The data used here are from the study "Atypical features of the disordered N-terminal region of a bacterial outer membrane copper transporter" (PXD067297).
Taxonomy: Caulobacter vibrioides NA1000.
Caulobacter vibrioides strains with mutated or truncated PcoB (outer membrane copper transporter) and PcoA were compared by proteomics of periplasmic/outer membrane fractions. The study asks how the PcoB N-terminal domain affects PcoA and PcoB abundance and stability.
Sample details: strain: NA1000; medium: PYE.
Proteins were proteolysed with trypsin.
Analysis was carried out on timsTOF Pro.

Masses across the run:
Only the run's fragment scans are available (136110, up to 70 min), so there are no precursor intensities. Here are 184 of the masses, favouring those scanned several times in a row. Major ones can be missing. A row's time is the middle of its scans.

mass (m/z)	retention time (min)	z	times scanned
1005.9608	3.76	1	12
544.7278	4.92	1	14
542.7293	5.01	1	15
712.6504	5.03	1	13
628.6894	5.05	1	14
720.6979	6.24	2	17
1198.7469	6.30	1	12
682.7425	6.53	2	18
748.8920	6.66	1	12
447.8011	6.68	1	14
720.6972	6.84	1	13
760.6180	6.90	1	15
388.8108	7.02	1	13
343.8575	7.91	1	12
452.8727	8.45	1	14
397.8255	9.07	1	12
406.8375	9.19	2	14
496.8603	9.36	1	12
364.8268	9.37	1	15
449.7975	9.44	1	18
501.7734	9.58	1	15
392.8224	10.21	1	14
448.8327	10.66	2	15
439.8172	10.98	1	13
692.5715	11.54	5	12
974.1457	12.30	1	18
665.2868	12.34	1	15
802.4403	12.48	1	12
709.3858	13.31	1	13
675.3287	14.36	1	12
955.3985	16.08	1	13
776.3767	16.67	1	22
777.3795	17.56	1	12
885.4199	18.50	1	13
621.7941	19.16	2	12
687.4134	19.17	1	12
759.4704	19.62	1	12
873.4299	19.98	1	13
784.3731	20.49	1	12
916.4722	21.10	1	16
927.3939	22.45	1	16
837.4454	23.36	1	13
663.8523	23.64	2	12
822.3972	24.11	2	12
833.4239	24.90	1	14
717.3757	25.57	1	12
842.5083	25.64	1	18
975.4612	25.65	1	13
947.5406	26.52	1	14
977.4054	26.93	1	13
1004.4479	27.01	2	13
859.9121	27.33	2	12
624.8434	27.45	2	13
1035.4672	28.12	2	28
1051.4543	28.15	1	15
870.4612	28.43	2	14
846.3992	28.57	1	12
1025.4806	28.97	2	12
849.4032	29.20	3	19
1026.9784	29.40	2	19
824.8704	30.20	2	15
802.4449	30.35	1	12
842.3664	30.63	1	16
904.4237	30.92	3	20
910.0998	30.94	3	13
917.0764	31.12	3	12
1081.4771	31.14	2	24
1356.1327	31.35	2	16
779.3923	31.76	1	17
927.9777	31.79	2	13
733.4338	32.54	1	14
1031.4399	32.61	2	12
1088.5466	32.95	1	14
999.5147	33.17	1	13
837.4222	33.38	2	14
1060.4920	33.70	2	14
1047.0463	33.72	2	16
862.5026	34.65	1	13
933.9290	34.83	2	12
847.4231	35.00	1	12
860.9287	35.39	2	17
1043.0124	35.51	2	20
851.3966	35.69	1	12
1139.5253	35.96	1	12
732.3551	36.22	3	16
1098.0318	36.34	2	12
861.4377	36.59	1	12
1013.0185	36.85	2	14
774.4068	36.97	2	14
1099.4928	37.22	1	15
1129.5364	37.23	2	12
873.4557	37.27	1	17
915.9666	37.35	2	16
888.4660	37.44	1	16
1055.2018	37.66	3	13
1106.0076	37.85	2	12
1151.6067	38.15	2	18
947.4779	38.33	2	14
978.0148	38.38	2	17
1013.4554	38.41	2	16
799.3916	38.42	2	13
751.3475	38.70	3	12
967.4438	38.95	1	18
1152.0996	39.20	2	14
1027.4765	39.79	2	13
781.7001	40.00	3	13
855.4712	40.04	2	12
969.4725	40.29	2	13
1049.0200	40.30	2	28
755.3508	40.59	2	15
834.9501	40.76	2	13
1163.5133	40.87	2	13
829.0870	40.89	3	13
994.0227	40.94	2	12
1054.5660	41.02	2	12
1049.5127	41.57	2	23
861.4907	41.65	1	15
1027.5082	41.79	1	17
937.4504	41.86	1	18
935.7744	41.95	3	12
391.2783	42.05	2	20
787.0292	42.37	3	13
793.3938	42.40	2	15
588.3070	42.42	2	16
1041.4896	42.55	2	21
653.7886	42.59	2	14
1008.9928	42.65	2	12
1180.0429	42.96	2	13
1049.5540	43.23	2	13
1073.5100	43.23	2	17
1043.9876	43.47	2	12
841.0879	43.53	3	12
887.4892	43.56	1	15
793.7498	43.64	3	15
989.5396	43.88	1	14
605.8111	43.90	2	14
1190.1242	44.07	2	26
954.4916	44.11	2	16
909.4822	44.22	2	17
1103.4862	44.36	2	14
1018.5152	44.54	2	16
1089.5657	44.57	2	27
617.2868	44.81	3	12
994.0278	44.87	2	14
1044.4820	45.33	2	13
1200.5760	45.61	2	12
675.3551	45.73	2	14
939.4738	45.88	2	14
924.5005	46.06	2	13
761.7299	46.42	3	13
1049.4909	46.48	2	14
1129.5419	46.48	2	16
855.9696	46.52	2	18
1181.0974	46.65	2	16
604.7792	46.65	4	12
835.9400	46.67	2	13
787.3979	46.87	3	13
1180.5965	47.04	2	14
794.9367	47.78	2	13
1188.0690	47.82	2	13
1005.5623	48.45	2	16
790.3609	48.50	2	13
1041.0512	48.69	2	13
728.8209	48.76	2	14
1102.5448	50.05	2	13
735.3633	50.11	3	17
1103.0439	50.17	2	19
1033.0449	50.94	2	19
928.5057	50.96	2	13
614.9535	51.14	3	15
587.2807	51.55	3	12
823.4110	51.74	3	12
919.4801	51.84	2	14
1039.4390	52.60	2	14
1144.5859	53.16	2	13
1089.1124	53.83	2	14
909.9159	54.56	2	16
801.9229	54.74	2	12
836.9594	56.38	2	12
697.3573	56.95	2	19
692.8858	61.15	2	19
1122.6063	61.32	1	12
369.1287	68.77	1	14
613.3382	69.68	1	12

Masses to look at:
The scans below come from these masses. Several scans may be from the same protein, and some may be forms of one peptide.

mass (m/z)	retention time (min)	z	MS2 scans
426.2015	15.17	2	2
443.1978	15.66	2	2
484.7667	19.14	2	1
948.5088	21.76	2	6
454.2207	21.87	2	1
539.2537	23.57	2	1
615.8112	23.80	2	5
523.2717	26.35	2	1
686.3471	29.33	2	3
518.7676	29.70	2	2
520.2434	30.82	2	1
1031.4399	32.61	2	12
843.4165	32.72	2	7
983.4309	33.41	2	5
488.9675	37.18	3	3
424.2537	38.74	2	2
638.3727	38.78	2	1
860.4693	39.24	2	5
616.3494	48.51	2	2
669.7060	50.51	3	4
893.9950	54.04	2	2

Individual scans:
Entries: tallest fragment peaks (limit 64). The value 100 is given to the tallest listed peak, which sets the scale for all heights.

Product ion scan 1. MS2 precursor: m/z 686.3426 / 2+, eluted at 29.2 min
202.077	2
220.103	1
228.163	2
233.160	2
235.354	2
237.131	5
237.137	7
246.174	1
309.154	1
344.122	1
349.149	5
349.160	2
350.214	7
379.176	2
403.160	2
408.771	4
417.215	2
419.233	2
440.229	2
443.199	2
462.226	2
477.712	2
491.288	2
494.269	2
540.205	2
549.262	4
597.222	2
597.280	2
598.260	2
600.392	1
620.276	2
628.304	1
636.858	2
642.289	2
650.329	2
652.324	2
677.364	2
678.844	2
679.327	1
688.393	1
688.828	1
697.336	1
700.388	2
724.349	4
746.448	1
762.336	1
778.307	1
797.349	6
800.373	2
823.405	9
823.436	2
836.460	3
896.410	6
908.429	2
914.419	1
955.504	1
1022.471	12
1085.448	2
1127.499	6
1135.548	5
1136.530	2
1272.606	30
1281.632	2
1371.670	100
Assigned peaks: 549.262 = y5, 1022.471 = y9, 1135.548 = y10, 1272.606 = y11, 237.137 = b2, 350.214 = b3, 724.349 = b6, 823.405 = b7, 628.304 = y11-17(2+), 1371.670 = parent
Assignment: VHLDC[Carbamidomethyl]VVMGDVK
Match confidence: tentative, 50%
Not ruled out: none close

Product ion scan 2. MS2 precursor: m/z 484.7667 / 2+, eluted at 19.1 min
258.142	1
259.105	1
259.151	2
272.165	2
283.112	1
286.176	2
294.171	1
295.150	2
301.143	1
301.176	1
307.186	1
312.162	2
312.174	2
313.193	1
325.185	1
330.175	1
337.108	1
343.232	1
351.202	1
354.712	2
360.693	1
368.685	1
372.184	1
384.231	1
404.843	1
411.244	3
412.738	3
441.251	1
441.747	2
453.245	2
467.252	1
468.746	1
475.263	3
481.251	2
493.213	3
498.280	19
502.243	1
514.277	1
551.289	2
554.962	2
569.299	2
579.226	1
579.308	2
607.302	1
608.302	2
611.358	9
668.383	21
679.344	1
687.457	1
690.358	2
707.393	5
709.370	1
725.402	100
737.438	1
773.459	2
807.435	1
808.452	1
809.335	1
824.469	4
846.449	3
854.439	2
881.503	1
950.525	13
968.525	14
Assigned peaks: 312.174 = y2, 411.244 = y3, 498.280 = y4, 611.358 = y5, 668.383 = y6, 725.402 = y7, 824.469 = y8, 412.738 = y8(2+), 881.503 = y9, 441.251 = y9(2+), 295.150 = y2-17, 481.251 = y4-17, 707.393 = y7-18, 807.435 = y8-17, 453.245 = b6-18, 968.525 = parent, 258.142 = internal GLS
Assignment: SGVGGLSVHR
Match confidence: firm, 99%
Not ruled out: none close

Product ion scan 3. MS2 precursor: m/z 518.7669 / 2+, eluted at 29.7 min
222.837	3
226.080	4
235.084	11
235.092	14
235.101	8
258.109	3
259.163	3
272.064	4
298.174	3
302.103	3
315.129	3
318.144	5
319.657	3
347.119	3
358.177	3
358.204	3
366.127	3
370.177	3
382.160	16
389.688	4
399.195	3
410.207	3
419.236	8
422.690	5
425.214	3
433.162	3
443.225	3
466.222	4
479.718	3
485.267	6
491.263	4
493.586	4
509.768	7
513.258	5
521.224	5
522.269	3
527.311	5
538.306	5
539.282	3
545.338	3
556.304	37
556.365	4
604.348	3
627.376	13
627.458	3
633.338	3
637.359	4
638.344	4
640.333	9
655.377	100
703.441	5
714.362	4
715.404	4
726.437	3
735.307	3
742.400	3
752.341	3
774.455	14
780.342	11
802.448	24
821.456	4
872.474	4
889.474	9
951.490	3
Assigned peaks: 235.092 = y2, 382.160 = y3, 485.267 = b4, 556.304 = b5, 655.377 = b6, 802.448 = b7, 889.474 = b8, 538.306 = b5-18, 539.282 = b5-17, 637.359 = b6-18, 638.344 = b6-17, 627.376 = a6, 509.768 = parent-18(2+)
Assignment: KQDLAVFSE
Match confidence: firm, 98%
Not ruled out: none close

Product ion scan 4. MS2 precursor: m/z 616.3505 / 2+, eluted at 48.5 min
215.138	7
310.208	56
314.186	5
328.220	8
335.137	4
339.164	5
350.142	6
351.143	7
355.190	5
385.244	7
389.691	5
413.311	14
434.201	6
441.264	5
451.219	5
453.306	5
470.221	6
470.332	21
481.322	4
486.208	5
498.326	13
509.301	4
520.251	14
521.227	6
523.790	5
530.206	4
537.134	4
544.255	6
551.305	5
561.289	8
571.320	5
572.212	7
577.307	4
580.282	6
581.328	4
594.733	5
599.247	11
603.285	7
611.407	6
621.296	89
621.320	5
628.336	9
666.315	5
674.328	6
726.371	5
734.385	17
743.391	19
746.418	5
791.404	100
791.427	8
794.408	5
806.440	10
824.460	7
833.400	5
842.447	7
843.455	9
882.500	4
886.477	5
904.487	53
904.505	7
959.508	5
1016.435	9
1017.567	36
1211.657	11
Assigned peaks: 621.296 = y6, 734.385 = y7, 791.404 = y8, 904.487 = y9, 1017.567 = y10, 215.138 = b2, 328.220 = b3, 498.326 = b5, 611.407 = b6, 603.285 = y6-18, 886.477 = y9-18, 310.208 = b3-18, 470.332 = a5, 350.142 = internal PDH, 385.244 = internal TLLG
Assignment: ITLLGLPDHPGV
Match confidence: good, 85%
Not ruled out: none close

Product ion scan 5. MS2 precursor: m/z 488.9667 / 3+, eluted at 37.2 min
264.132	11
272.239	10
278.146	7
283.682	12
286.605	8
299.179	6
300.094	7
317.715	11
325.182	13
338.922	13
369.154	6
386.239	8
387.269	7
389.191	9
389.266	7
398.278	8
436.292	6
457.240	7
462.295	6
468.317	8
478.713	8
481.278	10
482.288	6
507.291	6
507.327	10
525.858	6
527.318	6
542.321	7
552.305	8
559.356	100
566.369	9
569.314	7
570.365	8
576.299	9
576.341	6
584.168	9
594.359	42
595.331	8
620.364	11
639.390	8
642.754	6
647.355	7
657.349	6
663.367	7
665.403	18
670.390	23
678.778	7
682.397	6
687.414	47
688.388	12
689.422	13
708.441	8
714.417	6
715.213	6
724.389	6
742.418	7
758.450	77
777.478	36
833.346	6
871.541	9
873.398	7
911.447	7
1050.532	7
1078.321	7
Assigned peaks: 559.356 = y5, 687.414 = y6, 758.450 = y7, 871.541 = y8, 620.364 = y12(2+), 481.278 = b5, 594.359 = b6, 482.288 = b10(2+), 542.321 = y5-17, 670.390 = y6-17, 527.318 = y10-18(2+), 576.341 = b6-18, 689.422 = b7-18, 566.369 = a6
Assignment: PKPASLIAQGLTIR
Match confidence: firm, 99%
Not ruled out: none close

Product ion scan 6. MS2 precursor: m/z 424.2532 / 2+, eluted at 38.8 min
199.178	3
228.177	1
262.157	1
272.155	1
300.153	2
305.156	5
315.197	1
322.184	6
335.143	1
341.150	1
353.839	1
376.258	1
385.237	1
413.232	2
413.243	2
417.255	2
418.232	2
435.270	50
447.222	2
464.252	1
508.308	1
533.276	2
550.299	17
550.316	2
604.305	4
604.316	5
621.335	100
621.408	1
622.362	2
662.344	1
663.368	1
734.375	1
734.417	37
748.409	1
Assigned peaks: 322.184 = y2, 435.270 = y3, 550.299 = y4, 621.335 = y5, 734.417 = y6, 413.243 = b4, 305.156 = y2-17, 533.276 = y4-17, 604.305 = y5-17, 508.308 = b5-18, 199.178 = a2, 300.153 = internal IAD, 447.222 = internal ADIF
Assignment: IIADIFR
Match confidence: firm, 99%
Not ruled out: none close

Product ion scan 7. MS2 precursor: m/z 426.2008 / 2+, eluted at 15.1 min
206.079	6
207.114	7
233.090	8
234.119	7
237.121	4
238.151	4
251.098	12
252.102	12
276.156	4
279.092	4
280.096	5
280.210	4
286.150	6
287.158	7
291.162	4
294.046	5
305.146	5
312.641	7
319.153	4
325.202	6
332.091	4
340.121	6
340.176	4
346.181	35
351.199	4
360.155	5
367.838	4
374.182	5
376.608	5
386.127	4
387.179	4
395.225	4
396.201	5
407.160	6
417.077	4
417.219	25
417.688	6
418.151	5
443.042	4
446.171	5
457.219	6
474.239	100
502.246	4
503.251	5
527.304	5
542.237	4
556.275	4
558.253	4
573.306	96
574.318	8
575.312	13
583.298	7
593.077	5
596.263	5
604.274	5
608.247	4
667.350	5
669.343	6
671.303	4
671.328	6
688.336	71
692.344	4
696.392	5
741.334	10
Assigned peaks: 346.181 = y4, 417.219 = y5, 474.239 = y6, 573.306 = y7, 287.158 = y7(2+), 688.336 = y8, 279.092 = b2, 556.275 = y7-17, 671.303 = y8-17, 360.155 = b3-18, 251.098 = a2, 417.688 = parent-17(2+)
Assignment: YDVGAGGGR
Match confidence: firm, 99%
Not ruled out: none close

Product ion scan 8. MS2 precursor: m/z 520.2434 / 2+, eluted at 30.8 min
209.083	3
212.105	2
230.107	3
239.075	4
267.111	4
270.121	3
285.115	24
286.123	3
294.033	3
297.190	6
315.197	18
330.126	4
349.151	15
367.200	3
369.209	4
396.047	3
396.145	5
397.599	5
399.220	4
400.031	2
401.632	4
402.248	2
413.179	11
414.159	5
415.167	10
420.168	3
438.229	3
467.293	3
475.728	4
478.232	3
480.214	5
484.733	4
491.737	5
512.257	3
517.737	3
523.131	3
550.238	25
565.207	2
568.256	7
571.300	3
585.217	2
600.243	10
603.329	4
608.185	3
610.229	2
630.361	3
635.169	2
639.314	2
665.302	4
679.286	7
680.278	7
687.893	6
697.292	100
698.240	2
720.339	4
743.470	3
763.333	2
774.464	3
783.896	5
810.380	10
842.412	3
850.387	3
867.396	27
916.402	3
Assigned peaks: 285.115 = y2, 414.159 = y3, 600.243 = y4, 697.292 = y5, 349.151 = y5(2+), 810.380 = y6, 867.396 = y7, 484.733 = y8(2+), 267.111 = y2-18, 396.145 = y3-18, 679.286 = y5-18, 475.728 = y8-18(2+), 212.105 = b3-18, 413.179 = internal PWE, 550.238 = internal PWEH
Assignment: ATGLPWEHE
Match confidence: firm, 99%
Not ruled out: none close

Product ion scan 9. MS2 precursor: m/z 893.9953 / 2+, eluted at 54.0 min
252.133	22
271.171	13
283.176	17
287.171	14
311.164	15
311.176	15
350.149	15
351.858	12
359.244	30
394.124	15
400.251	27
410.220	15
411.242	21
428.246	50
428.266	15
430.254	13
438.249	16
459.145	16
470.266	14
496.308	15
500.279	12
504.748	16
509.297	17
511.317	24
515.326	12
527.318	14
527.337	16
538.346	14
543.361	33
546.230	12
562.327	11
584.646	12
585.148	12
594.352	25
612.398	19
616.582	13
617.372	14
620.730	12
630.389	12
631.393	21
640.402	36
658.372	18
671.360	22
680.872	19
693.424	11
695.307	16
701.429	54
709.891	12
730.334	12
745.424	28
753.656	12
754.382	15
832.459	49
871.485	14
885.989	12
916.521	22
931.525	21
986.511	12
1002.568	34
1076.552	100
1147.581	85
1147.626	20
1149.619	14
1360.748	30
Assigned peaks: 359.244 = y3, 543.361 = y5, 630.389 = y6, 701.429 = y7, 916.521 = y9, 1076.552 = y10, 1147.581 = y11, 428.246 = b5, 527.318 = b6, 640.402 = b7, 693.424 = b8-18
Assignment: GASLVVLAC[Carbamidomethyl]NTASAIALR
Match confidence: firm, 99%
Not ruled out: none close

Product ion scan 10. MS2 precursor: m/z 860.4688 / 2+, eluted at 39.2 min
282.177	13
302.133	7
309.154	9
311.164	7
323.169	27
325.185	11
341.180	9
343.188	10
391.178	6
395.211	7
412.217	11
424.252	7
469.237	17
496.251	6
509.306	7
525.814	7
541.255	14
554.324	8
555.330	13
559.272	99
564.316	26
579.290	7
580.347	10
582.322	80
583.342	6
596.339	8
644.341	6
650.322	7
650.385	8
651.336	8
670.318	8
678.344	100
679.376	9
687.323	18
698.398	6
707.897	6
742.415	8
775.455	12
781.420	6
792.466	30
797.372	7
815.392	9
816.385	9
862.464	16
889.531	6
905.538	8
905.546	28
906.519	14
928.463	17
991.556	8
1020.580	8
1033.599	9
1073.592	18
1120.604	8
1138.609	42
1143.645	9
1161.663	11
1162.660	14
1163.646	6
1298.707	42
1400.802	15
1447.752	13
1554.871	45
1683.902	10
Assigned peaks: 391.178 = y4, 559.272 = y6, 687.323 = y7, 815.392 = y8, 928.463 = y9, 1138.609 = y11, 424.252 = b5, 582.322 = b7, 679.376 = b8, 792.466 = b9, 905.546 = b10, 1033.599 = b11, 1161.663 = b12, 1400.802 = b15, 302.133 = y3-18, 541.255 = y6-18, 797.372 = y8-18, 1120.604 = y11-18, 1447.752 = y15-17, 564.316 = b7-18, 1143.645 = b12-18, 1554.871 = b17-18, 554.324 = a7, 341.180 = internal PAAT, 412.217 = internal PAATA, 580.347 = internal PLIQQ, 1162.660 = b12 isotope
Assignment: AALPAGTPLIQQPAATAE
Match confidence: firm, 99%
Not ruled out: none close

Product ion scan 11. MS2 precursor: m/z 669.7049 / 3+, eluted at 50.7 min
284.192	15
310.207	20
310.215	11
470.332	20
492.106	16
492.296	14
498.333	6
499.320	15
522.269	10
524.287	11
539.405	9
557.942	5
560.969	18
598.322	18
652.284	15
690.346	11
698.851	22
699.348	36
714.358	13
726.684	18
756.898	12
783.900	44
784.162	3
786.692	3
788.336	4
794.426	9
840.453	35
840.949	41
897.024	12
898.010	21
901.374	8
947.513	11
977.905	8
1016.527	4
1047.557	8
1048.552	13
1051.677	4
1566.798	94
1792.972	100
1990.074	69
Compared with scan 4, this peptide measures about 775.41 Da heavier. The peaks in common include scan 4's b5. Moved by the same mass: that scan's y8 to 1566.798 (y15 here), y10 to 1792.972 (y17 here).
Assigned peaks: 492.296 = y4, 794.426 = y7, 1047.557 = y10, 524.287 = y10(2+), 698.851 = y13(2+), 1566.798 = y15, 783.900 = y15(2+), 840.453 = y16(2+), 1792.972 = y17, 947.513 = y18(2+), 498.333 = b5, 690.346 = y6-17, 310.215 = b3-18, 470.332 = a5, 699.348 = y13(2+) isotope, 840.949 = y16(2+) isotope
Assignment: ITLLGLPDHPGVSSQIFGR
Match confidence: firm, 99%
Not ruled out: none close

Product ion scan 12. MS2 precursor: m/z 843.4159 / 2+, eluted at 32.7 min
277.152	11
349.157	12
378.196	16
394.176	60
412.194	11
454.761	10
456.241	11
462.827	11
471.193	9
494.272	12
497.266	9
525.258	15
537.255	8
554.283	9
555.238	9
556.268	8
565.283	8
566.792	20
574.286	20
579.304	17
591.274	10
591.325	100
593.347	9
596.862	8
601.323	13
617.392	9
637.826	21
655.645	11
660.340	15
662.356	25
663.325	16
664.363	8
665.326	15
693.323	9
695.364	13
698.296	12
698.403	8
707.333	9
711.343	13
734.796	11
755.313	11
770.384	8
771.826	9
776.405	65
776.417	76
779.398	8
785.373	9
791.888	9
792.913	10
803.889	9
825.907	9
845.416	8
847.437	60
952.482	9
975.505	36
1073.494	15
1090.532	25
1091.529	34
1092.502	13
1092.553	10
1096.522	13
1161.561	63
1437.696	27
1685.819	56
Assigned peaks: 494.272 = y4, 591.325 = y5, 662.356 = y6, 776.405 = y7, 847.437 = y8, 975.505 = y9, 1090.532 = y10, 1161.561 = y11, 637.826 = y12(2+), 1437.696 = y13, 412.194 = b3, 711.343 = b6, 1073.494 = y10-17, 537.255 = y10-17(2+), 394.176 = b3-18, 693.323 = b6-18, 1685.819 = parent
Assignment: FTYLADQANAPYGVR
Match confidence: firm, 99%
Not ruled out: none close

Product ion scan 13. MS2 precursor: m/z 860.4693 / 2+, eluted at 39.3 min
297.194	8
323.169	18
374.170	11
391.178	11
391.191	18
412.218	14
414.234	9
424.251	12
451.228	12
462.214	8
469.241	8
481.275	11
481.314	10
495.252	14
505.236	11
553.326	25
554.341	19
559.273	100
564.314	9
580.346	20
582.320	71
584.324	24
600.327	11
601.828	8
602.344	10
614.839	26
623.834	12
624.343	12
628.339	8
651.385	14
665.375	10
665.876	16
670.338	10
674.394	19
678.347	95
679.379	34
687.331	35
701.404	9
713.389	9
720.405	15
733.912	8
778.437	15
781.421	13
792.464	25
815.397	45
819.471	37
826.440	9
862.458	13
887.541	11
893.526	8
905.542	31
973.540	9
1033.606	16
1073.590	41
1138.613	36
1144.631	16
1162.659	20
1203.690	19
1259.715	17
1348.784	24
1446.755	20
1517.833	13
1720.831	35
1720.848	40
The same precursor as scan 10 and at about the same time. The peaks in common include that scan's b9, b10, b11, y4, y6, y7, y8 and y11.
Assigned peaks: 391.178 = y4, 462.214 = y5, 559.273 = y6, 687.331 = y7, 815.397 = y8, 1138.613 = y11, 424.251 = b5, 481.275 = b6, 582.320 = b7, 679.379 = b8, 792.464 = b9, 905.542 = b10, 1033.606 = b11, 1446.755 = y15-18, 564.314 = b7-18, 887.541 = b10-18, 1144.631 = b12-17, 651.385 = a8, 412.218 = internal PAATA, 580.346 = internal PLIQQ
Assignment: AALPAGTPLIQQPAATAE
Match confidence: firm, 99%
Not ruled out: none close

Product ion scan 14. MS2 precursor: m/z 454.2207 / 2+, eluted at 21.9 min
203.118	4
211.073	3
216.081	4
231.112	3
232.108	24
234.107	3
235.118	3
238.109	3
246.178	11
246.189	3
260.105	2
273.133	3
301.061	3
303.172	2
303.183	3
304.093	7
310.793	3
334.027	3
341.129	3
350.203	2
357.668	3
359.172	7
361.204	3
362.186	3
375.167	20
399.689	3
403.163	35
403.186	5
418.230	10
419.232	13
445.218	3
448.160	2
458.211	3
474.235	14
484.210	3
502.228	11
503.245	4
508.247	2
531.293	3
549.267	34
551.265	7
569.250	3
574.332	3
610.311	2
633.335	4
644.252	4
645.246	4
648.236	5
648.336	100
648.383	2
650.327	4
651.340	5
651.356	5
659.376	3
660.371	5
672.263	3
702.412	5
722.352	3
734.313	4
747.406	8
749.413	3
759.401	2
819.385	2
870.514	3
Assigned peaks: 246.178 = y2, 361.204 = y3, 418.230 = y4, 549.267 = y5, 648.336 = y6, 747.406 = y7, 260.105 = b2, 359.172 = b3, 644.252 = b6-18, 232.108 = a2, 445.218 = parent-18(2+), 304.093 = internal MGD, 403.163 = internal VMGD
Assignment: C[Carbamidomethyl]VVMGDVK
Match confidence: firm, 99%
Not ruled out: none close

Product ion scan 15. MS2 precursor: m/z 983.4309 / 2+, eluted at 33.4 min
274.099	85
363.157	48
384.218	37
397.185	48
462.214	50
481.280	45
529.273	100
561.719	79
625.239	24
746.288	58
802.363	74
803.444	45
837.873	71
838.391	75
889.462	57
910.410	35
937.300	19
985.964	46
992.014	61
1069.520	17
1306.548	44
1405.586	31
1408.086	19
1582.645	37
Assigned peaks: 363.157 = y4, 462.214 = y5, 910.410 = y9, 1582.645 = y15, 384.218 = b5, 481.280 = b6, 1405.586 = b14, 274.099 = y3-18
Assignment: AAAGLPESDDEYDAVVASGE
Match confidence: good, 90%
Not ruled out: none close

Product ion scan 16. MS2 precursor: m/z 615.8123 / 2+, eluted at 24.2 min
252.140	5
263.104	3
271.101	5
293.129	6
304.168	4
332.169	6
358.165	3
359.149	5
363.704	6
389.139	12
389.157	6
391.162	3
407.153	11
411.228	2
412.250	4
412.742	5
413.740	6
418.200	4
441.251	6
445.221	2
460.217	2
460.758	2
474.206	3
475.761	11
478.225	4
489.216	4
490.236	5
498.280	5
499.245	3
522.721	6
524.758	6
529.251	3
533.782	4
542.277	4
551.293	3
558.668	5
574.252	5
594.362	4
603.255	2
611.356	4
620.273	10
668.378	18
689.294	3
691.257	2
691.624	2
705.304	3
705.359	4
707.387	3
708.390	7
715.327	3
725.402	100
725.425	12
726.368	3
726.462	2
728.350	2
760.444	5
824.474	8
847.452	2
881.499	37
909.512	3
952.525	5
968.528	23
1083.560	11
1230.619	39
Against scan 2, this peptide measures about 262.09 Da heavier. Recurring here: scan 2's y4, y5, y6, y7, y8, y8(2+), y9 and y9(2+).
Assigned peaks: 498.280 = y4, 611.356 = y5, 668.378 = y6, 725.402 = y7, 824.474 = y8, 412.742 = y8(2+), 881.499 = y9, 441.251 = y9(2+), 968.528 = y10, 1083.560 = y11, 542.277 = y11(2+), 263.104 = b2, 407.153 = b4, 620.273 = b7, 707.387 = y7-18, 708.390 = y7-17, 475.761 = y10-18(2+), 389.139 = b4-18, 715.327 = b8-18, 1230.619 = parent
Assignment: FDSGVGGLSVHR
Match confidence: firm, 99%
Not ruled out: none close

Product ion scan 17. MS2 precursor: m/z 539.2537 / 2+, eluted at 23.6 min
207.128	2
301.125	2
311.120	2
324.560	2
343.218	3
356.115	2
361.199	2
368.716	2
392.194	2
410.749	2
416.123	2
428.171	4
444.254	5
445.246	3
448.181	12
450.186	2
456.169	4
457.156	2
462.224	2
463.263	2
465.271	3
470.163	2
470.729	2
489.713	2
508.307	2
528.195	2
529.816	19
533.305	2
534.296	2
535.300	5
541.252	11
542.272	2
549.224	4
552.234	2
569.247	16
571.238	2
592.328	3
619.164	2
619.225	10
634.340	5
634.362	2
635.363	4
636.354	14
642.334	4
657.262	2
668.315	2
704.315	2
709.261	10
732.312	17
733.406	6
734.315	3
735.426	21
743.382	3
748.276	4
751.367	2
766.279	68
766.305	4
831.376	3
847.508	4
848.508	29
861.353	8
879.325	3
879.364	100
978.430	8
Assigned peaks: 311.120 = y2, 448.181 = y3, 549.224 = y4, 709.261 = y5, 766.279 = y6, 879.364 = y7, 978.430 = y8, 489.713 = y8(2+), 748.276 = y6-18, 861.353 = y7-18
Assignment: VVLGC[Carbamidomethyl]THYE
Match confidence: firm, 99%
Not ruled out: none close

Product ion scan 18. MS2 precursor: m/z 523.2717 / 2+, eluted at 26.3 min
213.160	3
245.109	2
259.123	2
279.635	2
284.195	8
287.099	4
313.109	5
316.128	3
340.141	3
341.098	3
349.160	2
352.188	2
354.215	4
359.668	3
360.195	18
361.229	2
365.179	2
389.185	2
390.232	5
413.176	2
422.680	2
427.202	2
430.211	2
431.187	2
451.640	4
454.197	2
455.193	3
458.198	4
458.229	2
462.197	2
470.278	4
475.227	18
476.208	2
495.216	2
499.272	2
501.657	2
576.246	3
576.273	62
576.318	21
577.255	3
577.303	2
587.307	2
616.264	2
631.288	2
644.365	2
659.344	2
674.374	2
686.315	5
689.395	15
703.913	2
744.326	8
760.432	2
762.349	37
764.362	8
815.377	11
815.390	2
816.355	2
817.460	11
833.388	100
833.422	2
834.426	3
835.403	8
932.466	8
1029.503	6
Assigned peaks: 360.195 = y4, 475.227 = y5, 576.273 = y6, 762.349 = y7, 833.388 = y8, 932.466 = y9, 213.160 = b2, 284.195 = b3, 470.278 = b4, 458.198 = y5-17, 279.635 = y6-18(2+), 815.377 = y8-18, 816.355 = y8-17
Assignment: LVAWTDGAGR
Match confidence: firm, 99%
Not ruled out: none close

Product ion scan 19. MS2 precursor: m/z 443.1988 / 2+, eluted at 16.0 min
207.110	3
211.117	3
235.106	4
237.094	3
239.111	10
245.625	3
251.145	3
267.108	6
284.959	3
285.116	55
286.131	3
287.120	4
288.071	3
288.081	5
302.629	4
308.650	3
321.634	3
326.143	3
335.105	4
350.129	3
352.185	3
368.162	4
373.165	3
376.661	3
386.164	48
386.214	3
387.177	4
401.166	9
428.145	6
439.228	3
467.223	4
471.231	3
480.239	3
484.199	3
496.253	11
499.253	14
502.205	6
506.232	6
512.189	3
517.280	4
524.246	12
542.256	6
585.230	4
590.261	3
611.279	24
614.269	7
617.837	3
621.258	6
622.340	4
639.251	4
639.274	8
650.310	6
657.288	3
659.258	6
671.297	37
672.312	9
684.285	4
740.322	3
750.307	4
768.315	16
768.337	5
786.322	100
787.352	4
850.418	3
Assigned peaks: 285.116 = y2, 386.164 = y3, 499.253 = y4, 614.269 = y5, 671.297 = y6, 786.322 = y7, 267.108 = y2-18, 368.162 = y3-18, 768.315 = y7-18, 211.117 = internal TH-28, 239.111 = internal TH, 288.081 = internal DGD, 401.166 = internal DGDI, 467.223 = internal DITH
Assignment: VDGDITHE
Match confidence: firm, 99%
Not ruled out: none close

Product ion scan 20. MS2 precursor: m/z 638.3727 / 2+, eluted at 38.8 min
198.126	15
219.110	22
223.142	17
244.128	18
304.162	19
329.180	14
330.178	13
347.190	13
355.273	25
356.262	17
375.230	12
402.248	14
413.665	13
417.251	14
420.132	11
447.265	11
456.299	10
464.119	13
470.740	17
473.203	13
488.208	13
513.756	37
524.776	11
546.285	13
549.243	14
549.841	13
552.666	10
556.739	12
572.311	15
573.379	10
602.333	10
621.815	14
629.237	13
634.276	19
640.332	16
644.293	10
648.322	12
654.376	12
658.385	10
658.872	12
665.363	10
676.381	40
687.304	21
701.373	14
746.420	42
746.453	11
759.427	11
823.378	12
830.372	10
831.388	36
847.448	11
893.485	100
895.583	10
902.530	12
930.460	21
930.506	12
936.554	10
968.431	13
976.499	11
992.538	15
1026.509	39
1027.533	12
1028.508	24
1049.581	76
Assigned peaks: 375.230 = y3, 746.420 = y7, 893.485 = y8, 992.538 = y9, 1049.581 = y10, 417.251 = internal LGVF
Assignment: ILGVFATQATVR
Match confidence: fair, 80%
Not ruled out: none close

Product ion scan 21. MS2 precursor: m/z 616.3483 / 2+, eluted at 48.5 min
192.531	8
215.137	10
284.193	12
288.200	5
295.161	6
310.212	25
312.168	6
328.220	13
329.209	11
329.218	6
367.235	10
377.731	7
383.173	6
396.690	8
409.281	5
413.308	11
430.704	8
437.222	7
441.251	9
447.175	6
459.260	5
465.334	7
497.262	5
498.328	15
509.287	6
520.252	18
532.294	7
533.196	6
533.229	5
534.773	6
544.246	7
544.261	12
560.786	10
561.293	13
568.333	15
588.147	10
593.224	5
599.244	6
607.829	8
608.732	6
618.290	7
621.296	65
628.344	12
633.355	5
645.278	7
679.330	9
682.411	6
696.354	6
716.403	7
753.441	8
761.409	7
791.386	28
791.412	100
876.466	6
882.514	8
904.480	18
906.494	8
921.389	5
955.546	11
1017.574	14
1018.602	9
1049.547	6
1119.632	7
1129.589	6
The same precursor as scan 4 and at about the same time. Recurring here: that scan's b2, b3, b5, y6, y8, y9 and y10.
Assigned peaks: 621.296 = y6, 791.412 = y8, 904.480 = y9, 1017.574 = y10, 509.287 = y10(2+), 215.137 = b2, 328.220 = b3, 498.328 = b5, 310.212 = b3-18, 607.829 = parent-17(2+), 284.193 = internal LLG
Assignment: ITLLGLPDHPGV
Match confidence: fair, 65%
Not ruled out: none close

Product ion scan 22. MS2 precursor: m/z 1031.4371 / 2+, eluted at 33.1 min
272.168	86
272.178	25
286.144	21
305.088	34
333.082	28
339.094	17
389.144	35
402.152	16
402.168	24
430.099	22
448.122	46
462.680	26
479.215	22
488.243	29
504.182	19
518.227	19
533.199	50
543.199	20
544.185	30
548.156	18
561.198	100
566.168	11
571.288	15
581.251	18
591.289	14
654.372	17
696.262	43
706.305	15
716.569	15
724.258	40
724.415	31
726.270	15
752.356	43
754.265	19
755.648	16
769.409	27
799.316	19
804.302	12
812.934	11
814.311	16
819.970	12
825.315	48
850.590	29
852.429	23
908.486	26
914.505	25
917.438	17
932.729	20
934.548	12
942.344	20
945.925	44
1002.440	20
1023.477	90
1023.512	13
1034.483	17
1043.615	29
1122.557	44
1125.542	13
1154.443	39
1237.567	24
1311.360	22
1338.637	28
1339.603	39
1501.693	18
Assigned peaks: 272.168 = y2, 488.243 = y4, 752.356 = y6, 1023.477 = y9, 1122.557 = y10, 1237.567 = y11, 1338.637 = y12, 1501.693 = y13, 333.082 = b3, 448.122 = b4, 561.198 = b5, 724.258 = b6, 825.315 = b7, 1154.443 = b10, 571.288 = y5-18, 430.099 = b4-18, 305.088 = a3, 696.262 = a6, 479.215 = internal YTDV
Assignment: GDC[Carbamidomethyl]DIYTDVDGVYTTDPR
Match confidence: firm, 99%
Not ruled out: none close

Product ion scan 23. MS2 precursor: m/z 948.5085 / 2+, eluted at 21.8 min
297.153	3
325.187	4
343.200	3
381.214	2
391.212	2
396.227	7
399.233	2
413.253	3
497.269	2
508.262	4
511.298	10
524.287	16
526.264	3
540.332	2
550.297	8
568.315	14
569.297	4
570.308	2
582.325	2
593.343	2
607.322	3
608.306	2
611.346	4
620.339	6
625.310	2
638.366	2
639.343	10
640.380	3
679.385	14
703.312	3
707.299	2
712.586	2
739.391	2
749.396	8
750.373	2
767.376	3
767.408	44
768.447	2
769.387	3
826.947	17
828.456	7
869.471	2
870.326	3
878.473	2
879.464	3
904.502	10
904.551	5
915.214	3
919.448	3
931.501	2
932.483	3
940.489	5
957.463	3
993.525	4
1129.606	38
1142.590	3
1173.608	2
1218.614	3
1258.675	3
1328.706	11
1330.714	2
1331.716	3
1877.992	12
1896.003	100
Assigned peaks: 511.298 = y5, 582.325 = y6, 679.385 = y7, 904.502 = y9, 1129.606 = y11, 1328.706 = y13, 826.947 = y16(2+), 568.315 = b6, 639.343 = b7, 767.408 = b8, 508.262 = y10-17(2+), 550.297 = b6-18, 749.396 = b8-18, 750.373 = b8-17, 611.346 = a7, 1896.003 = parent, 325.187 = internal PQV, 396.227 = internal PQVA
Assignment: AATPQVAQPQPQPAPAPAR
Match confidence: good, 90%
Not ruled out: none close

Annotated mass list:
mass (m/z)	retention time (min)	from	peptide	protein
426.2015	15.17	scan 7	YDVGAGGGR	murI
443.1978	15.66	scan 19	VDGDITHE	bacB
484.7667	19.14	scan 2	SGVGGLSVHR	murI
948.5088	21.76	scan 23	AATPQVAQPQPQPAPAPAR	bacB
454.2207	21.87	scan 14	C[Carbamidomethyl]VVMGDVK	bacB
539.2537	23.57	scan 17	VVLGC[Carbamidomethyl]THYE	murI
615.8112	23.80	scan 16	FDSGVGGLSVHR	murI
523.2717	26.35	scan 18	LVAWTDGAGR	Aspartokinase (A0A0H3C6R1)
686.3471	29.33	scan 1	VHLDC[Carbamidomethyl]VVMGDVK (only a guess)	bacB, if the peptide is right
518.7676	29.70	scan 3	KQDLAVFSE	murI
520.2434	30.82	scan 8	ATGLPWEHE	murI
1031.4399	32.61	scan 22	GDC[Carbamidomethyl]DIYTDVDGVYTTDPR	Aspartokinase (A0A0H3C6R1)
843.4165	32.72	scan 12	FTYLADQANAPYGVR	murI
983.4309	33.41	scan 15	AAAGLPESDDEYDAVVASGE	Aspartokinase (A0A0H3C6R1)
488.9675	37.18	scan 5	PKPASLIAQGLTIR	bacB
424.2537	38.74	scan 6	IIADIFR	murI
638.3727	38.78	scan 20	ILGVFATQATVR (uncertain)	murI, if the peptide is right
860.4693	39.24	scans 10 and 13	AALPAGTPLIQQPAATAE	murI
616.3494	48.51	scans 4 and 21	ITLLGLPDHPGV	Aspartokinase (A0A0H3C6R1)
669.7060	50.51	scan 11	ITLLGLPDHPGVSSQIFGR	Aspartokinase (A0A0H3C6R1)
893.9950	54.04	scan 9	GASLVVLAC[Carbamidomethyl]NTASAIALR	murI

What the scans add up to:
- Scans 2, 3, 6, 7, 8, 9, 10, 12, 13, 16 and 17: 10 peptides of Glutamate racemase (murI, A0A0H3CCL4). These scans cover residues 5-16, 27-41, 61-78, 109-117, 153-161, 201-234 and 246-254 of its 282 residues. Scan 20 may belong here too.
- Scans 4, 11, 15, 18 and 22: 5 peptides of Aspartokinase (CCNA_00886, A0A0H3C6R1). These scans cover residues 50-79, 171-188 and 273-291 of its 415 residues. Scan 21 may belong here too.
- Scans 5, 14, 19 and 23: 4 peptides of Bactofilin B BacB (bacB, A0A0H3CDZ6). These scans cover residues 22-54, 67-74 and 118-125 of its 180 residues. Scan 1 may belong here too.